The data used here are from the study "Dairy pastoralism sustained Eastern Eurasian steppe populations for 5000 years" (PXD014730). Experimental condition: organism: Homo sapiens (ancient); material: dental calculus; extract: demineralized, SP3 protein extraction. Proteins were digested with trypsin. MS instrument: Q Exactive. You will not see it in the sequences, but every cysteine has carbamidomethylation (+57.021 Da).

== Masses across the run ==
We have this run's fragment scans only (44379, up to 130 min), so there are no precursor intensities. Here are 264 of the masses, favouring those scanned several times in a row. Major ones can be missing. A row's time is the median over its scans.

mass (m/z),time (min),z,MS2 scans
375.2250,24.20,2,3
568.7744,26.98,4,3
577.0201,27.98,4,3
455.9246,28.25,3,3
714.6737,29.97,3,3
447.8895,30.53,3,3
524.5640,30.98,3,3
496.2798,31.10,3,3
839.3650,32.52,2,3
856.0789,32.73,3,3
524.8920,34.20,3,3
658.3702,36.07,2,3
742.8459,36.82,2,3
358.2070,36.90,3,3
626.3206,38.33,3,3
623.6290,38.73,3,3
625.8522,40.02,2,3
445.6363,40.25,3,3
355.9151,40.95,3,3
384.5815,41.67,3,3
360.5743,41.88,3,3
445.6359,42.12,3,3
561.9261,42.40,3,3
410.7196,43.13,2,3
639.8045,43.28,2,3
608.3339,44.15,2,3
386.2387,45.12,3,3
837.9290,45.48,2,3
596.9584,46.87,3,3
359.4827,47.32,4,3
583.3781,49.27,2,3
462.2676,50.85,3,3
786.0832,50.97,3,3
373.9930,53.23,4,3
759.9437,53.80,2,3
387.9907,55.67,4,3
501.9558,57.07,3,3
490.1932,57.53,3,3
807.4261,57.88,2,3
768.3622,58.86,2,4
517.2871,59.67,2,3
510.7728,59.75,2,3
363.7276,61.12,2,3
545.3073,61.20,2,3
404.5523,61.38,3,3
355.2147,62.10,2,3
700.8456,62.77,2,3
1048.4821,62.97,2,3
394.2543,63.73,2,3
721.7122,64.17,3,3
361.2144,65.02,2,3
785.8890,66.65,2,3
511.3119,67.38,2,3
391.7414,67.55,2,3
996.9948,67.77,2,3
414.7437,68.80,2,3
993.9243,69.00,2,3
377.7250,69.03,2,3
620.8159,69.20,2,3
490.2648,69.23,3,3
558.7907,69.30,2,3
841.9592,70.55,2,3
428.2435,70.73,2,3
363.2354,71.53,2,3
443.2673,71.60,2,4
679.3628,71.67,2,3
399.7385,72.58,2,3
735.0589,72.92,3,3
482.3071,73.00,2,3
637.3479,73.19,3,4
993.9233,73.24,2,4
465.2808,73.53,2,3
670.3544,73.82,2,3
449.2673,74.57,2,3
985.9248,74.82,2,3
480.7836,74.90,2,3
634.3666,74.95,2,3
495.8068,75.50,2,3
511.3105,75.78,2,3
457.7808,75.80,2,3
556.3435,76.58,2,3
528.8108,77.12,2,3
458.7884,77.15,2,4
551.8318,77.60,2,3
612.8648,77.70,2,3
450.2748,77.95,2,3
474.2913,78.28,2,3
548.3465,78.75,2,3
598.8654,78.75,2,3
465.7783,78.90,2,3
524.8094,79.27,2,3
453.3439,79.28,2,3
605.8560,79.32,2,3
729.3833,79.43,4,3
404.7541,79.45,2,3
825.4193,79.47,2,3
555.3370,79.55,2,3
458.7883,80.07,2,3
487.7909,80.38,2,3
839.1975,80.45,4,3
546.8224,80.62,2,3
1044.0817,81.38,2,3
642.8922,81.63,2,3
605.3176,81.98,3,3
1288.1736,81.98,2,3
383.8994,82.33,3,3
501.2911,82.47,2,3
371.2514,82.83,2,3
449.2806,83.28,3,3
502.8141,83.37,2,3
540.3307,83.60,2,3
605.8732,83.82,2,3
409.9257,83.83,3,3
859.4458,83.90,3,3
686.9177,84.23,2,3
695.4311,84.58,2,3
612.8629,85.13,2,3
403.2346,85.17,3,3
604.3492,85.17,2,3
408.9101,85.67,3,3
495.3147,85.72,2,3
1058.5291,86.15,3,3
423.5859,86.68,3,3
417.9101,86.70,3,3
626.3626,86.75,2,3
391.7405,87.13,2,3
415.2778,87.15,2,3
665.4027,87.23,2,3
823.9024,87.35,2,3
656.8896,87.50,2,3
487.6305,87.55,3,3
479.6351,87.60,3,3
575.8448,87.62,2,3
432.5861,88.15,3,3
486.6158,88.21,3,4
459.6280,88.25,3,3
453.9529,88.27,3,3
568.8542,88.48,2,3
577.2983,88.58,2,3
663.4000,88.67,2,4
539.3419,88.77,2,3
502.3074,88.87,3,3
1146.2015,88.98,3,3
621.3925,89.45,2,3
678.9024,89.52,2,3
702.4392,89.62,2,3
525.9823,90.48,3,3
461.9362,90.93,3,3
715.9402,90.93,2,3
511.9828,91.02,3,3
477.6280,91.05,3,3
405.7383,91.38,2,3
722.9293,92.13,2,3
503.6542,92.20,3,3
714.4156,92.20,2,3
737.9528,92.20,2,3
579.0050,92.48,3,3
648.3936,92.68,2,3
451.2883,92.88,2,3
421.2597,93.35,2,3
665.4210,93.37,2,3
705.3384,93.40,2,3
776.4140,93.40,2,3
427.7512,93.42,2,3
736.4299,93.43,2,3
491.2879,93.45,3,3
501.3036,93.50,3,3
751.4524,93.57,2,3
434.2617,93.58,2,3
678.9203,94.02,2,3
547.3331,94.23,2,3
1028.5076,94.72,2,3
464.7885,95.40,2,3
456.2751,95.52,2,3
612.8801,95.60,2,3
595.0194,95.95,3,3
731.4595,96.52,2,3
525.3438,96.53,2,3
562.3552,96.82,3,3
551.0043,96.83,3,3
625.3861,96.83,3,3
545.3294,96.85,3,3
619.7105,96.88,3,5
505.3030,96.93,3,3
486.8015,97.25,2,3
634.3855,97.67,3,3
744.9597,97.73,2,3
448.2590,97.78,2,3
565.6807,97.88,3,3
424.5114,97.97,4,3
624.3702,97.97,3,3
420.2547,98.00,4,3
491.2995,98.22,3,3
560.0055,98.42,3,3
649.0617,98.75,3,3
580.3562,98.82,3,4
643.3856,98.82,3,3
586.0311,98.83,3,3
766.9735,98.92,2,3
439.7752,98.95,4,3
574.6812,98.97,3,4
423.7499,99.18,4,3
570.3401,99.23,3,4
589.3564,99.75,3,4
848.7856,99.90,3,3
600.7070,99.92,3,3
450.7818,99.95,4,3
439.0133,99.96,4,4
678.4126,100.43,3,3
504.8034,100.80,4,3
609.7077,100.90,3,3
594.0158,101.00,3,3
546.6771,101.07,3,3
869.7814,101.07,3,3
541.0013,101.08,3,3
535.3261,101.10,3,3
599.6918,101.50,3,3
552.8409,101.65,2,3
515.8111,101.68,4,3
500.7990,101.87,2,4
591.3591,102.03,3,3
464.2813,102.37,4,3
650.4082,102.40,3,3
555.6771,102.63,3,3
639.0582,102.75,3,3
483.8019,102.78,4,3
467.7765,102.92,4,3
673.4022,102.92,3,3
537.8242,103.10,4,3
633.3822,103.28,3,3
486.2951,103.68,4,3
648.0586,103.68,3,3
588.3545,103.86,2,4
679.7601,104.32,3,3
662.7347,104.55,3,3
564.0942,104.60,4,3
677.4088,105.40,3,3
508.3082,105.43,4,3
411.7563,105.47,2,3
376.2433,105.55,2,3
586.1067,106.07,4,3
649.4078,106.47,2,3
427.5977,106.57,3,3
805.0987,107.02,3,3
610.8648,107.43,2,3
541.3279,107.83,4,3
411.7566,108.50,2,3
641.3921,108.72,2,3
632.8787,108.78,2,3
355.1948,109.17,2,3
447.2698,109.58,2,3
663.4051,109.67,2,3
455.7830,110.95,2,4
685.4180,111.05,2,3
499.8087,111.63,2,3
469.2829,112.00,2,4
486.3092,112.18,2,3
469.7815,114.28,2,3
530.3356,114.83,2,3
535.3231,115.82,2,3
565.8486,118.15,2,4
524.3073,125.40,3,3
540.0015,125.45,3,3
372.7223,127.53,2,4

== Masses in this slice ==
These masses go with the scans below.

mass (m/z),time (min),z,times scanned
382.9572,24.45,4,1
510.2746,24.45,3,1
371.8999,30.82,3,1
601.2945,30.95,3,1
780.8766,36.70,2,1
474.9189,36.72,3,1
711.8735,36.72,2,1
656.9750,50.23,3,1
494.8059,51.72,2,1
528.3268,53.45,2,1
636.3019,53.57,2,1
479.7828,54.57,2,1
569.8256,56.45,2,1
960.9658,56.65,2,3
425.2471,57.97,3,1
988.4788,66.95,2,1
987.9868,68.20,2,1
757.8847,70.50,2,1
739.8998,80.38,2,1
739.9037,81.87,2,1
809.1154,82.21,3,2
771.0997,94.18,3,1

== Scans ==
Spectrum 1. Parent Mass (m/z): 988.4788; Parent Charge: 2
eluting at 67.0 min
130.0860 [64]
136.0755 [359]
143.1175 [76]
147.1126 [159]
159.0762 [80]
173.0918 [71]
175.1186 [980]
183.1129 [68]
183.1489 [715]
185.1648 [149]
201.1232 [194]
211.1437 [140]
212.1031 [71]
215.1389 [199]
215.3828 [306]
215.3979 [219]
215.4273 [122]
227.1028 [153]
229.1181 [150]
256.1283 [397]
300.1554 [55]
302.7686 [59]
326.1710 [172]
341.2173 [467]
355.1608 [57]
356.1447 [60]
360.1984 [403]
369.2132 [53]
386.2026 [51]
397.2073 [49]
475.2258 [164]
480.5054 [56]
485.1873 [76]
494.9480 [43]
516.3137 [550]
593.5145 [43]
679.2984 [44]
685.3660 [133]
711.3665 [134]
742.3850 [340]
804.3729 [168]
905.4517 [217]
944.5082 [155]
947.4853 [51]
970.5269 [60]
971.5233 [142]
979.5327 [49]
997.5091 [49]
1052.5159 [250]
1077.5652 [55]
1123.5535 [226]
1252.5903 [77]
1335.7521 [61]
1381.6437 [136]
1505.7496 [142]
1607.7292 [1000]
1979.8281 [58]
Putative peptide: TGPIPEEEAFYGPLN[+0.9840]NAR, near certain, 98%
Annotated peaks:
* 175.1186 = y1
* 360.1984 = y3
* 475.2258 = y4
* 685.3660 = y6
* 742.3850 = y7
* 905.4517 = y8
* 1052.5159 = y9
* 1123.5535 = y10
* 1252.5903 = y11
* 1381.6437 = y12
* 1607.7292 = y14
* 804.3729 = y14 2+
* 159.0762 = b2
* 256.1283 = b3
* 369.2132 = b4
* 341.2173 = a4
* 183.1489 = PI-CO internal
* 201.1232 = LN[+0.9840]-CO internal
* 211.1437 = PI internal
* 227.1028 = PE internal
* 229.1181 = LN[+0.9840] internal
* 326.1710 = PLN[+0.9840] internal
* 356.1447 = PEE internal
* 485.1873 = PEEE internal
* 136.0755 = imm Y

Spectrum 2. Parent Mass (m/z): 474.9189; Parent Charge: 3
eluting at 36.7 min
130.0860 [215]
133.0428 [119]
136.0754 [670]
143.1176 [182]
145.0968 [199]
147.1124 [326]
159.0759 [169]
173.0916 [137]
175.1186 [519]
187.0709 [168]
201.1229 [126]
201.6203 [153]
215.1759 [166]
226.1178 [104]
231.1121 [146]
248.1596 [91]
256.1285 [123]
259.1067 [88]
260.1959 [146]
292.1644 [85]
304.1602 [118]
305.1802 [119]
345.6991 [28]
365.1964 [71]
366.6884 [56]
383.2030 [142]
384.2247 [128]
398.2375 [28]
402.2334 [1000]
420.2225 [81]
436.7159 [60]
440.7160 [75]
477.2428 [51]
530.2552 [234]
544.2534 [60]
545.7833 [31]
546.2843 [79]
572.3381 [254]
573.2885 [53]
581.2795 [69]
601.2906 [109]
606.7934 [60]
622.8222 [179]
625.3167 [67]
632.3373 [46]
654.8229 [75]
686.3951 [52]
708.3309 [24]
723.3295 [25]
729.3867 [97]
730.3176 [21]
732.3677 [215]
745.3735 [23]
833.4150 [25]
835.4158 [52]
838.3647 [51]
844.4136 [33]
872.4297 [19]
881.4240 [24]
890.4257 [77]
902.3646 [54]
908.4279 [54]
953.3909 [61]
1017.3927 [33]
Putative peptide: YKQIGTCGLPGTK, near certain, 99%
Annotated peaks:
* 147.1124 = y1
* 248.1596 = y2
* 305.1802 = y3
* 402.2334 = y4
* 201.6203 = y4 2+
* 572.3381 = y6
* 732.3677 = y7
* 366.6884 = y7 2+
* 833.4150 = y8
* 292.1644 = b2
* 420.2225 = b3
* 908.4279 = b8
* 130.0860 = y1-NH3
* 384.2247 = y4-H2O
* 872.4297 = y9-H2O
* 436.7159 = y9-H2O 2+
* 159.0759 = GT internal
* 256.1285 = PGT internal
* 133.0428 = imm C(cam)
* 136.0754 = imm Y

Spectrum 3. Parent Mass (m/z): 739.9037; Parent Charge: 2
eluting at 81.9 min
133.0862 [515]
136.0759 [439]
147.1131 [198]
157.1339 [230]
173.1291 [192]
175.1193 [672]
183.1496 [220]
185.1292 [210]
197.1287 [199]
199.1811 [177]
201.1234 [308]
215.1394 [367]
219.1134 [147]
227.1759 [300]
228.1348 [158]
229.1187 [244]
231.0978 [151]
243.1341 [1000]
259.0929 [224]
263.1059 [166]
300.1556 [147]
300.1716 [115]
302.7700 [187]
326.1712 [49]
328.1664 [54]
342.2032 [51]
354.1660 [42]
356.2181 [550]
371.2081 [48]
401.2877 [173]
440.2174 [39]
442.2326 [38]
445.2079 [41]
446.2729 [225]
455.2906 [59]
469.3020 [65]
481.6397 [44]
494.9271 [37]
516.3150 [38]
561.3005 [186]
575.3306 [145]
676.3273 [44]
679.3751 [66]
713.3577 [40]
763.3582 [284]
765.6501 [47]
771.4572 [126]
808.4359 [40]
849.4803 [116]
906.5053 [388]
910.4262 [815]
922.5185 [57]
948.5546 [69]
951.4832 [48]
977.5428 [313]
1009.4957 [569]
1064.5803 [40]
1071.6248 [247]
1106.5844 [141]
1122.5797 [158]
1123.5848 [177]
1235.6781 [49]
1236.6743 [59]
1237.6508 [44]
Putative peptide: LELLVFSDDATVR picked at isotope +1, near certain, 99%
Annotated peaks:
* 175.1193 = y1
* 446.2729 = y4
* 561.3005 = y5
* 676.3273 = y6
* 763.3582 = y7
* 910.4262 = y8
* 1009.4957 = y9
* 1122.5797 = y10
* 243.1341 = b2
* 356.2181 = b3
* 469.3020 = b4
* 215.1394 = a2
* 173.1291 = TV-CO internal
* 199.1811 = LL-CO internal
* 201.1234 = TV internal
* 227.1759 = LL internal
* 1123.5848 = y10 iso1

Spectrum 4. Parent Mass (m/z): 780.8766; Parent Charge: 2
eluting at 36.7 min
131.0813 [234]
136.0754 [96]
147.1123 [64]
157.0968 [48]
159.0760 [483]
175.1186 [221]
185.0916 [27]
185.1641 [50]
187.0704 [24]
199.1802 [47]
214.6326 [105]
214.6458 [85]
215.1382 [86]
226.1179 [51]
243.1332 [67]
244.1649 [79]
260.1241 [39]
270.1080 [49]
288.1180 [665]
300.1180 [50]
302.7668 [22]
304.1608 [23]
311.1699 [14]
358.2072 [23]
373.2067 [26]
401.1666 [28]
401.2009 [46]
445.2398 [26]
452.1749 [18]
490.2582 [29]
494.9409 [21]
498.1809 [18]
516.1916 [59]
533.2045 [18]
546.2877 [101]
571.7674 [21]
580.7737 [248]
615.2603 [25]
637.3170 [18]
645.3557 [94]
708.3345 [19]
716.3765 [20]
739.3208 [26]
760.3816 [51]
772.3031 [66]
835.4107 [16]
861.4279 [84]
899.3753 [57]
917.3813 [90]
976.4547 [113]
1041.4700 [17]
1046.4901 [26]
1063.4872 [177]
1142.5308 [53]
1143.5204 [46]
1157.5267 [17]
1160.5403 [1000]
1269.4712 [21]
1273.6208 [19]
Putative peptide: SAELPSDTDVTSNPK, near certain, 99%
Annotated peaks:
* 147.1123 = y1
* 244.1649 = y2
* 358.2072 = y3
* 445.2398 = y4
* 546.2877 = y5
* 645.3557 = y6
* 760.3816 = y7
* 861.4279 = y8
* 976.4547 = y9
* 1063.4872 = y10
* 1160.5403 = y11
* 580.7737 = y11 2+
* 1273.6208 = y12
* 637.3170 = y12 2+
* 159.0760 = b2
* 288.1180 = b3
* 401.2009 = b4
* 1142.5308 = y11-H2O
* 1143.5204 = y11-NH3
* 571.7674 = y11-H2O 2+
* 270.1080 = b3-H2O
* 131.0813 = a2
* 260.1241 = a3
* 373.2067 = a4
* 157.0968 = PS-CO internal
* 185.0916 = PS internal
* 215.1382 = EL-CO internal
* 243.1332 = EL internal
* 300.1180 = PSD internal
* 401.1666 = PSDT internal
* 516.1916 = PSDTD internal
* 615.2603 = PSDTDV internal

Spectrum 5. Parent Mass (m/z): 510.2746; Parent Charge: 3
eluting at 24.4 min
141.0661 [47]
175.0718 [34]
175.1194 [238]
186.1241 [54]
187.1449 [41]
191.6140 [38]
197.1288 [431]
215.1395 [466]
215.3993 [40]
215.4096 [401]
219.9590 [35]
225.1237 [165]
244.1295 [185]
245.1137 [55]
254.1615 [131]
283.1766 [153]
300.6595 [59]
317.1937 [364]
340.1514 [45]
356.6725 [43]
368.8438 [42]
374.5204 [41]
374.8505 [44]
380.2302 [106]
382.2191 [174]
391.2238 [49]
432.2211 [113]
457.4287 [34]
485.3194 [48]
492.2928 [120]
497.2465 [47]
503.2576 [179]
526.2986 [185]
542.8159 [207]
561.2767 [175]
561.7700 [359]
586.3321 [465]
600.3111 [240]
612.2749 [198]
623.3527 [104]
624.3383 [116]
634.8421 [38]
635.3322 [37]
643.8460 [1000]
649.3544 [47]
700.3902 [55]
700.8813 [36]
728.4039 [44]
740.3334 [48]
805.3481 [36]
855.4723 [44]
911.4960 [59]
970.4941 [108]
Putative peptide: ELDSTVRKPADAAR, near certain, 99%
Annotated peaks:
* 175.1194 = y1
* 317.1937 = y3
* 432.2211 = y4
* 503.2576 = y5
* 600.3111 = y6
* 300.6595 = y6 2+
* 728.4039 = y7
* 492.2928 = y9 2+
* 542.8159 = y10 2+
* 586.3321 = y11 2+
* 391.2238 = y11 3+
* 643.8460 = y12 2+
* 700.3902 = y13 2+
* 634.8421 = y12-H2O 2+
* 635.3322 = y12-NH3 2+
* 225.1237 = b2-H2O
* 340.1514 = b3-H2O
* 911.4960 = b8-H2O
* 215.1395 = a2
* 485.3194 = TVRK internal

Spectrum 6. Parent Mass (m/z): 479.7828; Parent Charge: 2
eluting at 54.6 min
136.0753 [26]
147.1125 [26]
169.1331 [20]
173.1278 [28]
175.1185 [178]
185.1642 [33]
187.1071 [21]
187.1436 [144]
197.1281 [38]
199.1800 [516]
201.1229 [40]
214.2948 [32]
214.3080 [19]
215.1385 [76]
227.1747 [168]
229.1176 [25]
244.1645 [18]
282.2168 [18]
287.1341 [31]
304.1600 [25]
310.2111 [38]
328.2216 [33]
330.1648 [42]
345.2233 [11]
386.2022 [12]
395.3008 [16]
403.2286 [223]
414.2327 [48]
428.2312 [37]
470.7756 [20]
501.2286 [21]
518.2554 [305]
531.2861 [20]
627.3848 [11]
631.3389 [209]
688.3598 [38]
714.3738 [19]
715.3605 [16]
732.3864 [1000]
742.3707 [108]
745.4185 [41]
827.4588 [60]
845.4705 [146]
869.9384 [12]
Putative peptide: LLTIDVER, near certain, 99%
Annotated peaks:
* 175.1185 = y1
* 304.1600 = y2
* 403.2286 = y3
* 518.2554 = y4
* 631.3389 = y5
* 732.3864 = y6
* 845.4705 = y7
* 227.1747 = b2
* 328.2216 = b3
* 287.1341 = y2-NH3
* 386.2022 = y3-NH3
* 501.2286 = y4-NH3
* 714.3738 = y6-H2O
* 715.3605 = y6-NH3
* 827.4588 = y7-H2O
* 414.2327 = y7-H2O 2+
* 310.2111 = b3-H2O
* 199.1800 = a2
* 470.7756 = precursor-H2O 2+
* 187.1436 = LT-CO internal
* 197.1281 = LT-H2O internal
* 201.1229 = ID-CO internal
* 215.1385 = LT internal
* 229.1176 = ID internal
* 330.1648 = TID internal

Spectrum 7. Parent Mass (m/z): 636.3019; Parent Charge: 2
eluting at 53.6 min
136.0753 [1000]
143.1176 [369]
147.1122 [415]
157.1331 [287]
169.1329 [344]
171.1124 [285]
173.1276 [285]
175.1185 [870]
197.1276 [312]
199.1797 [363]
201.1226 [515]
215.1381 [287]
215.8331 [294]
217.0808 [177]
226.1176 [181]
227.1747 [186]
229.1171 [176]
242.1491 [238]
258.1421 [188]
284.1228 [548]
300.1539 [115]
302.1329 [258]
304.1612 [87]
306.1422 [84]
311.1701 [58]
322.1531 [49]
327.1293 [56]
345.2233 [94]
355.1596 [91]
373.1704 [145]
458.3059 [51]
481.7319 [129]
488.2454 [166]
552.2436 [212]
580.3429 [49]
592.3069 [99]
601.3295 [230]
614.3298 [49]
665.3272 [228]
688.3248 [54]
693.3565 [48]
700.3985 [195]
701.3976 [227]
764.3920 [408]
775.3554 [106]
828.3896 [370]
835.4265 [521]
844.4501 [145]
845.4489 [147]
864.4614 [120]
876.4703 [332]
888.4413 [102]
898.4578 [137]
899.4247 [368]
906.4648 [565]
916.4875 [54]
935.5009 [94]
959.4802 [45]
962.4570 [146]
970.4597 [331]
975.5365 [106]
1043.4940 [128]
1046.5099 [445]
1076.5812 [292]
Putative peptide: DSVAAYLTEM[+15.9949]R, near certain, 99%
Annotated peaks:
* 175.1185 = y1
* 322.1531 = y2
* 552.2436 = y4
* 665.3272 = y5
* 828.3896 = y6
* 899.4247 = y7
* 970.4597 = y8
* 302.1329 = b3
* 373.1704 = b4
* 488.2454 = y4-CH4SO
* 601.3295 = y5-CH4SO
* 764.3920 = y6-CH4SO
* 835.4265 = y7-CH4SO
* 906.4648 = y8-CH4SO
* 284.1228 = b3-H2O
* 355.1596 = b4-H2O
* 242.1491 = VAA internal
* 258.1421 = SVA internal
* 306.1422 = AAY internal
* 136.0753 = imm Y

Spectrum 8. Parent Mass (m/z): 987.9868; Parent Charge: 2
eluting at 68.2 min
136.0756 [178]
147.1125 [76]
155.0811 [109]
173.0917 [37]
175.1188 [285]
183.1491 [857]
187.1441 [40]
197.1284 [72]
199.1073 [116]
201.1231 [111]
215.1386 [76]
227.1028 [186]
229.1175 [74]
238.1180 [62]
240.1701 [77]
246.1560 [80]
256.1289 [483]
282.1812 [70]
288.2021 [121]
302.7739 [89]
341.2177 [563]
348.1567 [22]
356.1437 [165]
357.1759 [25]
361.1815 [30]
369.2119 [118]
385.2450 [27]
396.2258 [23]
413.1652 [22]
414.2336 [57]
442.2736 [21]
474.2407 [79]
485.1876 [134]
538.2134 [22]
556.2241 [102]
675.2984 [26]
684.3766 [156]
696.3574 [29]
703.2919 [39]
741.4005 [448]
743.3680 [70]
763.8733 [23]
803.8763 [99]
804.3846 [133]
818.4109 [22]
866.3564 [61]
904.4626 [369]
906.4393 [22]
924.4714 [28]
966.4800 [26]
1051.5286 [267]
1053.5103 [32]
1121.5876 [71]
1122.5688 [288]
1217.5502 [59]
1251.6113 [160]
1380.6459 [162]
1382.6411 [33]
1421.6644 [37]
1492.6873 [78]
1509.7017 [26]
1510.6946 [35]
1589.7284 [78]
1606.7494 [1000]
Compared with scan 1, this peptide measures about 0.98 Da lighter. The peaks in common include that scan's b3, b4 and y1. Shifted by that mass: that scan's y4 to 474.2407, y6 to 684.3766, y7 to 741.4005, y8 to 904.4626, y9 to 1051.5286.
Putative peptide: TGPIPEEEAFYGPLNNAR, near certain, 99%
Annotated peaks:
* 175.1188 = y1
* 246.1560 = y2
* 474.2407 = y4
* 684.3766 = y6
* 741.4005 = y7
* 904.4626 = y8
* 1051.5286 = y9
* 1122.5688 = y10
* 1251.6113 = y11
* 1380.6459 = y12
* 1509.7017 = y13
* 1606.7494 = y14
* 803.8763 = y14 2+
* 256.1289 = b3
* 369.2119 = b4
* 1589.7284 = y14-NH3
* 238.1180 = b3-H2O
* 341.2177 = a4
* 155.0811 = GP internal
* 199.1073 = PE-CO internal
* 227.1028 = PE internal
* 348.1567 = EAF internal
* 356.1437 = PEE internal
* 485.1876 = PEEE internal
* 556.2241 = PEEEA internal
* 703.2919 = PEEEAF internal
* 136.0756 = imm Y
* 804.3846 = y14 2+ iso1
* 1510.6946 = y13 iso1

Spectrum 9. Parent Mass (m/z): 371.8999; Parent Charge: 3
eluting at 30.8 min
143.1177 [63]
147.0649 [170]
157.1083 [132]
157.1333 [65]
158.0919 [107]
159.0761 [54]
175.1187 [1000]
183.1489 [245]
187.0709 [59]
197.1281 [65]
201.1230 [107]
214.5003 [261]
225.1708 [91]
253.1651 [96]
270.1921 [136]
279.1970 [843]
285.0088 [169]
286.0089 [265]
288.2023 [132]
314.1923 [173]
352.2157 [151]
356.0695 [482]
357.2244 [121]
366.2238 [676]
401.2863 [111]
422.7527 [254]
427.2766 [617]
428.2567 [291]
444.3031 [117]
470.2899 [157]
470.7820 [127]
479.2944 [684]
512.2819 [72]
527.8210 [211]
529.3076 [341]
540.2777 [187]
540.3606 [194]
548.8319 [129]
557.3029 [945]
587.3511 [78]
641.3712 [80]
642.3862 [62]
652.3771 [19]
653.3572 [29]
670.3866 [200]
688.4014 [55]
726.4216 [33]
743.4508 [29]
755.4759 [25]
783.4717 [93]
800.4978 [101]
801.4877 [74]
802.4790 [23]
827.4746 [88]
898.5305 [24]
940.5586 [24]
Putative peptide: RLTGEILRR, near certain, 99%
Annotated peaks:
* 175.1187 = y1
* 444.3031 = y3
* 279.1970 = y4 2+
* 743.4508 = y6
* 422.7527 = y7 2+
* 479.2944 = y8 2+
* 270.1921 = b2
* 428.2567 = b4
* 557.3029 = b5
* 670.3866 = b6
* 783.4717 = b7
* 470.2899 = b8 2+
* 157.1083 = y1-H2O
* 158.0919 = y1-NH3
* 314.1923 = y2-NH3
* 427.2766 = y3-NH3
* 540.3606 = y4-NH3
* 726.4216 = y6-NH3
* 827.4746 = y7-NH3
* 940.5586 = y8-NH3
* 470.7820 = y8-NH3 2+
* 253.1651 = b2-NH3
* 540.2777 = b5-NH3
* 652.3771 = b6-H2O
* 653.3572 = b6-NH3
* 529.3076 = a5
* 755.4759 = a7
* 366.2238 = precursor-NH3 3+
* 159.0761 = TG internal
* 187.0709 = GE internal

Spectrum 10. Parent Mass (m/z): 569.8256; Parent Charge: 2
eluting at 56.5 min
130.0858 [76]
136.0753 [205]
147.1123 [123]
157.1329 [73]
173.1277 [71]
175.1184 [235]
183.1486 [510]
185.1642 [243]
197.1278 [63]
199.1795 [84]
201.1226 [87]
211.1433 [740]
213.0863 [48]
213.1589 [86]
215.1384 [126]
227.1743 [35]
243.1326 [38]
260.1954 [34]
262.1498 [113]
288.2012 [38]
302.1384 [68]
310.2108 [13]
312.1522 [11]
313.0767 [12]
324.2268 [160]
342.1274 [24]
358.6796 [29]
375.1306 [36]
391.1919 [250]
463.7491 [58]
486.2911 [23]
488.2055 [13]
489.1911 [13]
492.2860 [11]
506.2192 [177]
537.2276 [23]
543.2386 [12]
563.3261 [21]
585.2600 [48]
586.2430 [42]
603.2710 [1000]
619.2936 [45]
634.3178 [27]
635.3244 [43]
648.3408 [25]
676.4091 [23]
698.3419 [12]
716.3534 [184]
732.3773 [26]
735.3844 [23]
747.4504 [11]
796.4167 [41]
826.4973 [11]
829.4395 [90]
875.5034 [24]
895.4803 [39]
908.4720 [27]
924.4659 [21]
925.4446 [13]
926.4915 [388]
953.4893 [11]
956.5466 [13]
Putative peptide: IVPIIPDESR, near certain, 99%
Annotated peaks:
* 175.1184 = y1
* 262.1498 = y2
* 391.1919 = y3
* 506.2192 = y4
* 603.2710 = y5
* 302.1384 = y5 2+
* 716.3534 = y6
* 358.6796 = y6 2+
* 829.4395 = y7
* 926.4915 = y8
* 463.7491 = y8 2+
* 213.1589 = b2
* 310.2108 = b3
* 488.2055 = y4-H2O
* 489.1911 = y4-NH3
* 585.2600 = y5-H2O
* 586.2430 = y5-NH3
* 698.3419 = y6-H2O
* 908.4720 = y8-H2O
* 185.1642 = a2
* 183.1486 = PI-CO internal
* 197.1278 = VP internal
* 199.1795 = II-CO internal
* 211.1433 = PI internal
* 213.0863 = PD internal
* 227.1743 = II internal
* 324.2268 = PII internal
* 342.1274 = PDE internal

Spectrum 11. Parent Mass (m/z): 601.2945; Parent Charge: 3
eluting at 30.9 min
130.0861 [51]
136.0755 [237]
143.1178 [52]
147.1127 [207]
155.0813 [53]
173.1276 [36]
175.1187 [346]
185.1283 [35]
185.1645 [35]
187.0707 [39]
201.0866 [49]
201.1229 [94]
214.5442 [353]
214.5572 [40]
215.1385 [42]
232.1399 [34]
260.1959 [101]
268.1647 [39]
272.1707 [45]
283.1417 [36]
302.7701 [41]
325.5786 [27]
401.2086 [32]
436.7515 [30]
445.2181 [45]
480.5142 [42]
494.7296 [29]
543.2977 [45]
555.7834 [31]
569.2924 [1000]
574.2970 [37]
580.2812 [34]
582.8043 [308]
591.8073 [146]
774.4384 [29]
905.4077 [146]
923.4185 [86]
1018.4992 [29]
Putative peptide: not identified

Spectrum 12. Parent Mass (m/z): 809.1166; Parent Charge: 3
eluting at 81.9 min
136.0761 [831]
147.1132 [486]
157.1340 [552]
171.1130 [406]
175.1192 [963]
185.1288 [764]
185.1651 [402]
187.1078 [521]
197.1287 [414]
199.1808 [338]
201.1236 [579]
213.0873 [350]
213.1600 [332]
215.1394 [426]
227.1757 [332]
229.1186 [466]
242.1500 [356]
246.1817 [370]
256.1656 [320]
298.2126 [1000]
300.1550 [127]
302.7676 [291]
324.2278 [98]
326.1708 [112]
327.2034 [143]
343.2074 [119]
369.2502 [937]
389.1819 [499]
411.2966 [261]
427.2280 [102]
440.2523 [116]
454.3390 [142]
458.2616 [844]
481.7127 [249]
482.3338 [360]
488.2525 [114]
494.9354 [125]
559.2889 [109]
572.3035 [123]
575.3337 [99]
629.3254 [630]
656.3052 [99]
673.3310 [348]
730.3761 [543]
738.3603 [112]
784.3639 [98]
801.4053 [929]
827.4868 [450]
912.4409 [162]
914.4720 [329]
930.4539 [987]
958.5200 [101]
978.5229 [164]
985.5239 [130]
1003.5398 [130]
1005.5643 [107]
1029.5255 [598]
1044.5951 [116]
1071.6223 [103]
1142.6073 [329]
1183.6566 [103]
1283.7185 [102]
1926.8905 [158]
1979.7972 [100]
Putative peptide: IALLAPYQVNAQLVEATGNPDVK picked at isotope +1, very likely, 90%
Annotated peaks:
* 147.1132 = y1
* 246.1817 = y2
* 458.2616 = y4
* 572.3035 = y5
* 629.3254 = y6
* 730.3761 = y7
* 801.4053 = y8
* 930.4539 = y9
* 1029.5255 = y10
* 1142.6073 = y11
* 185.1288 = b2
* 298.2126 = b3
* 411.2966 = b4
* 482.3338 = b5
* 440.2523 = y4-H2O
* 912.4409 = y9-H2O
* 914.4720 = y17-H2O 2+
* 157.1340 = a2
* 454.3390 = a5
* 185.1651 = LV-CO internal
* 199.1808 = LL-CO internal
* 201.1236 = VE-CO internal
* 213.0873 = PD internal
* 213.1600 = LV internal
* 227.1757 = LL internal
* 229.1186 = VE internal
* 242.1500 = QL internal
* 300.1550 = VEA internal
* 369.2502 = ALLA internal
* 389.1819 = PYQ internal
* 427.2280 = NAQL internal
* 488.2525 = PYQV internal
* 673.3310 = PYQVNA internal
* 136.0761 = imm Y

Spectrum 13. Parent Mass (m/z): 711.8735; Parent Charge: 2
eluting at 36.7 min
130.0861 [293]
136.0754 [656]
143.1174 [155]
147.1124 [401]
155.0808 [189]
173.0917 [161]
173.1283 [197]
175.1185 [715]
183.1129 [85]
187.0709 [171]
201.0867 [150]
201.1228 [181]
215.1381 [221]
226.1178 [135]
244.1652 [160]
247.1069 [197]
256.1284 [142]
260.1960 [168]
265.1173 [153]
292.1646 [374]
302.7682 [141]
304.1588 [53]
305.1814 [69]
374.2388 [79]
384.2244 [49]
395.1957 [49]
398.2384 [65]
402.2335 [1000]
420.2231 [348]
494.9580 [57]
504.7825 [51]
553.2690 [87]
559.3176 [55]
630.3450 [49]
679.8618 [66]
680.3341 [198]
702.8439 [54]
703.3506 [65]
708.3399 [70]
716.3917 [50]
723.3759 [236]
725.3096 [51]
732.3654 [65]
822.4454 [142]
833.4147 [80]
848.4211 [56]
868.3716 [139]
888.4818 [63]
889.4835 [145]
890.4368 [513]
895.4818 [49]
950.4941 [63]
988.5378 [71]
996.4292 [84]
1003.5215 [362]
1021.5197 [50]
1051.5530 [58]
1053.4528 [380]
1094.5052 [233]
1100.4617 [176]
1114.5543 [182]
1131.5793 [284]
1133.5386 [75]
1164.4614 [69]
Same neutral mass as scan 2, at another charge and at about the same time. Shared peaks include that scan's b2, b3, y1, y3, y4, y7 and y8.
Putative peptide: YKQIGTCGLPGTK, near certain, 99%
Annotated peaks:
* 147.1124 = y1
* 305.1814 = y3
* 402.2335 = y4
* 732.3654 = y7
* 833.4147 = y8
* 890.4368 = y9
* 1003.5215 = y10
* 1131.5793 = y11
* 630.3450 = y12 2+
* 292.1646 = b2
* 420.2231 = b3
* 1021.5197 = b9
* 130.0861 = y1-NH3
* 384.2244 = y4-H2O
* 1114.5543 = y11-NH3
* 155.0808 = PG internal
* 256.1284 = PGT internal
* 136.0754 = imm Y

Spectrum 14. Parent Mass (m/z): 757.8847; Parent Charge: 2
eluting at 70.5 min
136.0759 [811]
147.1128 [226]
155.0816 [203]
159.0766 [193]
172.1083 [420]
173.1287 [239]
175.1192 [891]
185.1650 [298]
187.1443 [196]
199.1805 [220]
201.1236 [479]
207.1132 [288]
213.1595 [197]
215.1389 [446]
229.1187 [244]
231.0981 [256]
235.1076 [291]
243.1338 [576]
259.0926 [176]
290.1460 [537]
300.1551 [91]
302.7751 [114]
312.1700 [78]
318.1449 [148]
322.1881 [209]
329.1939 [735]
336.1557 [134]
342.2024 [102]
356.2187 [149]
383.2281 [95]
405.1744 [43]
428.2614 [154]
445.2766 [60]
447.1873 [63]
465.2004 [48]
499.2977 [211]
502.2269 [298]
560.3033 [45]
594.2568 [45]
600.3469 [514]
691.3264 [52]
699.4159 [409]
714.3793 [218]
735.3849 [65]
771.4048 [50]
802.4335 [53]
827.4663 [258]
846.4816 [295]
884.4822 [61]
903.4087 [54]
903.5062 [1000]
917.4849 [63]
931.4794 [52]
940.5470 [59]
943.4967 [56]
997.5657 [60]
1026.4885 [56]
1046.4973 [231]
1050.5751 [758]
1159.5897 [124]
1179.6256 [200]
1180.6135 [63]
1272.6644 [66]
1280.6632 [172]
Putative peptide: YATEFGFVTAVPGR, near certain, 99%
Annotated peaks:
* 175.1192 = y1
* 329.1939 = y3
* 428.2614 = y4
* 499.2977 = y5
* 600.3469 = y6
* 699.4159 = y7
* 846.4816 = y8
* 903.5062 = y9
* 1050.5751 = y10
* 1179.6256 = y11
* 1280.6632 = y12
* 235.1076 = b2
* 336.1557 = b3
* 465.2004 = b4
* 312.1700 = y3-NH3
* 318.1449 = b3-H2O
* 447.1873 = b4-H2O
* 594.2568 = b5-H2O
* 207.1132 = a2
* 155.0816 = PG internal
* 173.1287 = VT-CO internal
* 201.1236 = VT internal
* 231.0981 = TE internal
* 136.0759 = imm Y

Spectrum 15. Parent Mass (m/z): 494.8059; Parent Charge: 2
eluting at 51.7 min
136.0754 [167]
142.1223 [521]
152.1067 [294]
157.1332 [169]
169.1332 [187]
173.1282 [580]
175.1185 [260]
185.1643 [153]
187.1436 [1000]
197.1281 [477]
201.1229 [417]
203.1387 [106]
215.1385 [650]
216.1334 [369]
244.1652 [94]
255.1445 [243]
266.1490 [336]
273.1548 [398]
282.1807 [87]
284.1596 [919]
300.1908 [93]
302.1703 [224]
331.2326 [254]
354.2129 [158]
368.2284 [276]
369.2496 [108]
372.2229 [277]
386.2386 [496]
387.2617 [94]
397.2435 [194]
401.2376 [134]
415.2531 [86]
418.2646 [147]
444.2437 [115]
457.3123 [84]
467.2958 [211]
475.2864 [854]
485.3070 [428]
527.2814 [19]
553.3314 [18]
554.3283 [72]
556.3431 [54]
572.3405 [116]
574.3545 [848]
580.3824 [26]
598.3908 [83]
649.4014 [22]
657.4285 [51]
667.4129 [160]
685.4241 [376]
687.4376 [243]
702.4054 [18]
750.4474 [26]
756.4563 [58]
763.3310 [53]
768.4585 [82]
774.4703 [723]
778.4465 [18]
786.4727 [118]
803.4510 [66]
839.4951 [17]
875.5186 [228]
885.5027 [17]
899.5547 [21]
Putative peptide: LTSLVGSKLA, near certain, 99%
Annotated peaks:
* 203.1387 = y2
* 331.2326 = y3
* 418.2646 = y4
* 475.2864 = y5
* 574.3545 = y6
* 687.4376 = y7
* 774.4703 = y8
* 875.5186 = y9
* 215.1385 = b2
* 302.1703 = b3
* 415.2531 = b4
* 786.4727 = b8
* 899.5547 = b9
* 401.2376 = y4-NH3
* 556.3431 = y6-H2O
* 756.4563 = y8-H2O
* 197.1281 = b2-H2O
* 284.1596 = b3-H2O
* 397.2435 = b4-H2O
* 553.3314 = b6-H2O
* 768.4585 = b8-H2O
* 187.1436 = a2
* 387.2617 = a4
* 173.1282 = SL-CO internal
* 201.1229 = SL internal
* 216.1334 = SK internal
* 255.1445 = GSK-H2O internal
* 273.1548 = GSK internal
* 282.1807 = SLV-H2O internal
* 300.1908 = SLV internal
* 372.2229 = VGSK internal
* 386.2386 = GSKL internal

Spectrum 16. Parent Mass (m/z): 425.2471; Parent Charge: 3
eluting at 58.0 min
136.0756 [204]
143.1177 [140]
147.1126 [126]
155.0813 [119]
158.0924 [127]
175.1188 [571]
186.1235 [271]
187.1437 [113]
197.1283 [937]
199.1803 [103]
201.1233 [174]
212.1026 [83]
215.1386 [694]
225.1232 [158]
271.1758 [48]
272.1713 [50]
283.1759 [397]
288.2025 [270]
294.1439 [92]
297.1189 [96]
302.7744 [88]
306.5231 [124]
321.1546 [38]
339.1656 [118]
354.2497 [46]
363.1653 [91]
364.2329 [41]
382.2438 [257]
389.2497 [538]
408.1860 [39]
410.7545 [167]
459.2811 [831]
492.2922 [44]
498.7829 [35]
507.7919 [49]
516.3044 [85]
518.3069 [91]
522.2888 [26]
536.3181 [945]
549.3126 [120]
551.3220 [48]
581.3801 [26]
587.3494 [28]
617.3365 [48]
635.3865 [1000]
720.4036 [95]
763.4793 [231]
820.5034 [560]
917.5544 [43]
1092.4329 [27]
Putative peptide: EINPGKVFTLR, near certain, 99%
Annotated peaks:
* 175.1188 = y1
* 288.2025 = y2
* 389.2497 = y3
* 536.3181 = y4
* 635.3865 = y5
* 763.4793 = y6
* 382.2438 = y6 2+
* 820.5034 = y7
* 410.7545 = y7 2+
* 917.5544 = y8
* 459.2811 = y8 2+
* 306.5231 = y8 3+
* 516.3044 = y9 2+
* 158.0924 = y1-NH3
* 271.1758 = y2-NH3
* 186.1235 = y3-H2O 2+
* 518.3069 = y4-H2O
* 507.7919 = y9-NH3 2+
* 225.1232 = b2-H2O
* 339.1656 = b3-H2O
* 720.4036 = b7-H2O
* 215.1386 = a2
* 155.0813 = PG internal
* 212.1026 = NP internal
* 283.1759 = PGK internal

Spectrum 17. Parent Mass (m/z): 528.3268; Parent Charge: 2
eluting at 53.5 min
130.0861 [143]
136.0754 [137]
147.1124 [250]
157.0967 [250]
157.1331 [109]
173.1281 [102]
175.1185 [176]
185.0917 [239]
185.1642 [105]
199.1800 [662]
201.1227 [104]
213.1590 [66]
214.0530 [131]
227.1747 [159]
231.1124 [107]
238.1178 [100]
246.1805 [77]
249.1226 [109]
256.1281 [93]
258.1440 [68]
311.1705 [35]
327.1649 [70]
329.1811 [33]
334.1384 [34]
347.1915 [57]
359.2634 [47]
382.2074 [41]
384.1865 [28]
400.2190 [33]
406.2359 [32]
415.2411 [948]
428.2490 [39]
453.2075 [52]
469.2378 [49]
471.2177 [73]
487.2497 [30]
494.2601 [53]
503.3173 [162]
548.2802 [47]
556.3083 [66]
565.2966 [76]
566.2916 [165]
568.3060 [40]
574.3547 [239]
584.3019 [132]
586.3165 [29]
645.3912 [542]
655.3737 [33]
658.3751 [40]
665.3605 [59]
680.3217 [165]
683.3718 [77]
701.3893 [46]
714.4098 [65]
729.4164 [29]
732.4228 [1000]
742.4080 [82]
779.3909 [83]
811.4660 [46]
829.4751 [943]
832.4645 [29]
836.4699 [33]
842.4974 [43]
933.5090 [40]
Putative peptide: LLPSAAGSLVK, near certain, 99%
Annotated peaks:
* 147.1124 = y1
* 246.1805 = y2
* 359.2634 = y3
* 503.3173 = y5
* 574.3547 = y6
* 645.3912 = y7
* 732.4228 = y8
* 829.4751 = y9
* 415.2411 = y9 2+
* 227.1747 = b2
* 130.0861 = y1-NH3
* 714.4098 = y8-H2O
* 811.4660 = y9-H2O
* 406.2359 = y9-H2O 2+
* 199.1800 = a2
* 157.0967 = PS-CO internal
* 173.1281 = SL-CO internal
* 185.0917 = PS internal
* 185.1642 = LV-CO internal
* 201.1227 = SL internal
* 213.1590 = LV internal
* 238.1178 = PSA-H2O internal
* 256.1281 = PSA internal
* 258.1440 = GSL internal
* 327.1649 = PSAA internal
* 329.1811 = AGSL internal
* 384.1865 = PSAAG internal
* 471.2177 = PSAAGS internal

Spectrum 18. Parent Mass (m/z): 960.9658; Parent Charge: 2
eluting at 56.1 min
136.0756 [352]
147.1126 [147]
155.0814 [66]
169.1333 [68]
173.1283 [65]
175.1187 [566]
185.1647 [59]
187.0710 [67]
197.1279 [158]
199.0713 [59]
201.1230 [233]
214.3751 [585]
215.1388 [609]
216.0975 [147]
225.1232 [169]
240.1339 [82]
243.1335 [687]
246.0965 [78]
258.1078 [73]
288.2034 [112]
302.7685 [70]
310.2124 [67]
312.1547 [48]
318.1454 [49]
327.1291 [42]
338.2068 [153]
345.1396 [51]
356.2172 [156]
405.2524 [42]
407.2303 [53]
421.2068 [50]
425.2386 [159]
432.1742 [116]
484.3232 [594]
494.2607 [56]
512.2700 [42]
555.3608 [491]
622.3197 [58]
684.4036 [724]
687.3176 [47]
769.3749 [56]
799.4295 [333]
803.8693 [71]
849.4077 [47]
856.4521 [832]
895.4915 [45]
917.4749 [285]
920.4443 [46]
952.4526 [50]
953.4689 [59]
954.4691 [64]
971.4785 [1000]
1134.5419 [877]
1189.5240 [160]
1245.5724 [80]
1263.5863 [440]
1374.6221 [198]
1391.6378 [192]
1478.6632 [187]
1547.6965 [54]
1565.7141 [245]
Putative peptide: unassigned

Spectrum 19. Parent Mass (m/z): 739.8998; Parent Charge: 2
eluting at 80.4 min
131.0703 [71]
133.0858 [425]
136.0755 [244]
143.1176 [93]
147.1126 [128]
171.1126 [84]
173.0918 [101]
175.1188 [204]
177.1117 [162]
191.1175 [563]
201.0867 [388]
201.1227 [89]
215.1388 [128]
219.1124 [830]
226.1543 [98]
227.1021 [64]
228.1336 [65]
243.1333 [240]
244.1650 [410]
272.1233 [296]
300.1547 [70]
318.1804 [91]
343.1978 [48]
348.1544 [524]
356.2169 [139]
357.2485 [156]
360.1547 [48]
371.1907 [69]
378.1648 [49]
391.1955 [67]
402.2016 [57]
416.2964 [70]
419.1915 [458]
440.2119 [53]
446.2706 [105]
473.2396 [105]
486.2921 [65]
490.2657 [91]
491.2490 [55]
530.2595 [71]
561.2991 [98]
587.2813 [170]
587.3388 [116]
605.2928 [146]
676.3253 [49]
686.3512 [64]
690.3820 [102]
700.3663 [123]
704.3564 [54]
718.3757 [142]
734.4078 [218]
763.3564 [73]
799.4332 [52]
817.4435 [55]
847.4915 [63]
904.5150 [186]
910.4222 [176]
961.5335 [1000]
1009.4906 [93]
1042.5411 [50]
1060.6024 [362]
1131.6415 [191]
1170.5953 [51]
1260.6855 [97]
Putative peptide: LELLVFSDDATVR picked at isotope +1, very likely, 90%
Annotated peaks:
* 175.1188 = y1
* 446.2706 = y4
* 561.2991 = y5
* 676.3253 = y6
* 763.3564 = y7
* 910.4222 = y8
* 1009.4906 = y9
* 243.1333 = b2
* 356.2169 = b3
* 215.1388 = a2

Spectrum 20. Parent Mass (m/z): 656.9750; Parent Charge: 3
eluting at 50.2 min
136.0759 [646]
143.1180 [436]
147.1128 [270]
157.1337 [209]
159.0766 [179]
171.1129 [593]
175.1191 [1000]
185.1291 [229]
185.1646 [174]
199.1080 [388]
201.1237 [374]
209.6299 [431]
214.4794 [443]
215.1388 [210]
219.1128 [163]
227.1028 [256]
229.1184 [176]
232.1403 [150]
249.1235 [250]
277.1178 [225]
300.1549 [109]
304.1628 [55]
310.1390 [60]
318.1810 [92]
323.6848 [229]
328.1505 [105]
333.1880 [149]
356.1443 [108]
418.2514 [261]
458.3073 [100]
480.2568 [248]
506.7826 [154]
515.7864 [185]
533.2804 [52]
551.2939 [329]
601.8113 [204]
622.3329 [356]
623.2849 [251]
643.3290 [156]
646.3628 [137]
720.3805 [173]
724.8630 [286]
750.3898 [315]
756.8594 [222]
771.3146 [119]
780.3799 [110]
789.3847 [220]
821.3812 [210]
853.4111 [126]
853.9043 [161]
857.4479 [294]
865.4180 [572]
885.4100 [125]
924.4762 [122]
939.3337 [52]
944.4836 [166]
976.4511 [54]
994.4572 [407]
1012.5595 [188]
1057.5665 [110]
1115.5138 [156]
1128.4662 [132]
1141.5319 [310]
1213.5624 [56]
Putative peptide: TPEEYM[+15.9949]GDVIGDLN[+0.9840]SRR, near certain, 99%
Annotated peaks:
* 175.1191 = y1
* 418.2514 = y3
* 209.6299 = y3 2+
* 533.2804 = y4
* 646.3628 = y5
* 323.6848 = y5 2+
* 515.7864 = y9 2+
* 601.8113 = y11 2+
* 756.8594 = y13 2+
* 821.3812 = y14 2+
* 623.2849 = y16 3+
* 199.1080 = b2
* 328.1505 = b3
* 939.3337 = b8
* 1012.5595 = y9-H2O
* 506.7826 = y9-H2O 2+
* 724.8630 = y13-CH4SO 2+
* 789.3847 = y14-CH4SO 2+
* 310.1390 = b3-H2O
* 171.1129 = a2
* 300.1549 = a3
* 356.1443 = PEE internal
* 136.0759 = imm Y

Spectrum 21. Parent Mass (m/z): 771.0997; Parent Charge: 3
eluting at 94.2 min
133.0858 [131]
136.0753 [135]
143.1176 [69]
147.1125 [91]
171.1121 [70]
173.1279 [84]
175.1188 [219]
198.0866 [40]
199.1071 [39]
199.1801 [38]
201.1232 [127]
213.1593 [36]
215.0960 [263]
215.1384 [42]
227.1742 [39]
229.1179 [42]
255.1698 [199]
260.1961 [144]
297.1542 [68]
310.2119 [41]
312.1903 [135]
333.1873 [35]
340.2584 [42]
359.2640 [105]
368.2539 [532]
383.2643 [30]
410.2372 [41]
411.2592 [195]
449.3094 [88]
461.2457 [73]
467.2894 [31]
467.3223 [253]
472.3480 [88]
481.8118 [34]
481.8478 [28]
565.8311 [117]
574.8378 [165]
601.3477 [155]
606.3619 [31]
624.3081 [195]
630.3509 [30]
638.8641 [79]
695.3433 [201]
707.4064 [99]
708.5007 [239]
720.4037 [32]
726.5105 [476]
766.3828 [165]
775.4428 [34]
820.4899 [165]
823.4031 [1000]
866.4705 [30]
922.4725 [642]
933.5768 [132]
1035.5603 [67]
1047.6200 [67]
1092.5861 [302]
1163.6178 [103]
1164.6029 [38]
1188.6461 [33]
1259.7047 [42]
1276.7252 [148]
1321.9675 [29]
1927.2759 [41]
Putative peptide: TPIVPAQLLNTAGIVGAAYQASR, near certain, 99%
Annotated peaks:
* 175.1188 = y1
* 333.1873 = y3
* 461.2457 = y4
* 624.3081 = y5
* 695.3433 = y6
* 766.3828 = y7
* 823.4031 = y8
* 922.4725 = y9
* 1035.5603 = y10
* 1092.5861 = y11
* 1163.6178 = y12
* 199.1071 = b2
* 312.1903 = b3
* 411.2592 = b4
* 707.4064 = b7
* 820.4899 = b8
* 933.5768 = b9
* 1047.6200 = b10
* 1276.7252 = b13
* 1259.7047 = b13-NH3
* 171.1121 = a2
* 383.2643 = a4
* 199.1801 = LL-CO internal
* 213.1593 = IV internal
* 227.1742 = LL internal
* 297.1542 = PAQ internal
* 310.2119 = PIV internal
* 410.2372 = PAQL internal
* 606.3619 = PIVPAQ internal
* 136.0753 = imm Y

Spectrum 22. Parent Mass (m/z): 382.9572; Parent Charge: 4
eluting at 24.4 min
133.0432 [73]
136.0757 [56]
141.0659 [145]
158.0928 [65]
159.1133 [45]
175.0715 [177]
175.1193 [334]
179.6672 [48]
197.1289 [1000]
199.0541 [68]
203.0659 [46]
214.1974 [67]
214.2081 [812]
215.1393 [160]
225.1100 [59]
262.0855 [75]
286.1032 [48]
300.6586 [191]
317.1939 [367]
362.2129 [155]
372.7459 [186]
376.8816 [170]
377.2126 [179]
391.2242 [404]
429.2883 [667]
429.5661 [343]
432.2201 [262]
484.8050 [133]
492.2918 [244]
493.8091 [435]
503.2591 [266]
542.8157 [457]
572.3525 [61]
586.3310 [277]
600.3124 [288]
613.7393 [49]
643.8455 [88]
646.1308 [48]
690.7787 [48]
Same neutral mass as scan 5, at another charge and at about the same time. Shared peaks include that scan's y5, y6, y6 2+, y9 2+, y10 2+, y11 2+, y11 3+ and y12 2+.
Putative peptide: ELDSTVRKPADAAR, near certain, 99%
Annotated peaks:
* 175.1193 = y1
* 317.1939 = y3
* 432.2201 = y4
* 503.2591 = y5
* 600.3124 = y6
* 300.6586 = y6 2+
* 492.2918 = y9 2+
* 542.8157 = y10 2+
* 362.2129 = y10 3+
* 586.3310 = y11 2+
* 391.2242 = y11 3+
* 643.8455 = y12 2+
* 429.5661 = y12 3+
* 158.0928 = y1-NH3
* 215.1393 = a2
* 175.0715 = DS-CO internal
* 203.0659 = DS internal

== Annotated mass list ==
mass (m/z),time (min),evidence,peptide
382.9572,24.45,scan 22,ELDSTVRKPADAAR
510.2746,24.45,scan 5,ELDSTVRKPADAAR
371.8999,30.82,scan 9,RLTGEILRR
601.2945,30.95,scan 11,not assigned
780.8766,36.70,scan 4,SAELPSDTDVTSNPK
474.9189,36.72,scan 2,YKQIGTCGLPGTK
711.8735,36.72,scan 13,YKQIGTCGLPGTK
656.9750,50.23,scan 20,TPEEYM[+15.9949]GDVIGDLN[+0.9840]SRR
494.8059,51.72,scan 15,LTSLVGSKLA
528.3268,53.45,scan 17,LLPSAAGSLVK
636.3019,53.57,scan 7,DSVAAYLTEM[+15.9949]R
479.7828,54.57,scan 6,LLTIDVER
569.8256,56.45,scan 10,IVPIIPDESR
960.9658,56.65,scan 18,not assigned
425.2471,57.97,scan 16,EINPGKVFTLR
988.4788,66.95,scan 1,TGPIPEEEAFYGPLN[+0.9840]NAR
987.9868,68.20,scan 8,TGPIPEEEAFYGPLNNAR
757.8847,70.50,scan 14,YATEFGFVTAVPGR
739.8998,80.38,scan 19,LELLVFSDDATVR picked at isotope +1
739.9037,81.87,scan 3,LELLVFSDDATVR picked at isotope +1
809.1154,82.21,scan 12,IALLAPYQVNAQLVEATGNPDVK picked at isotope +1
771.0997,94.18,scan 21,TPIVPAQLLNTAGIVGAAYQASR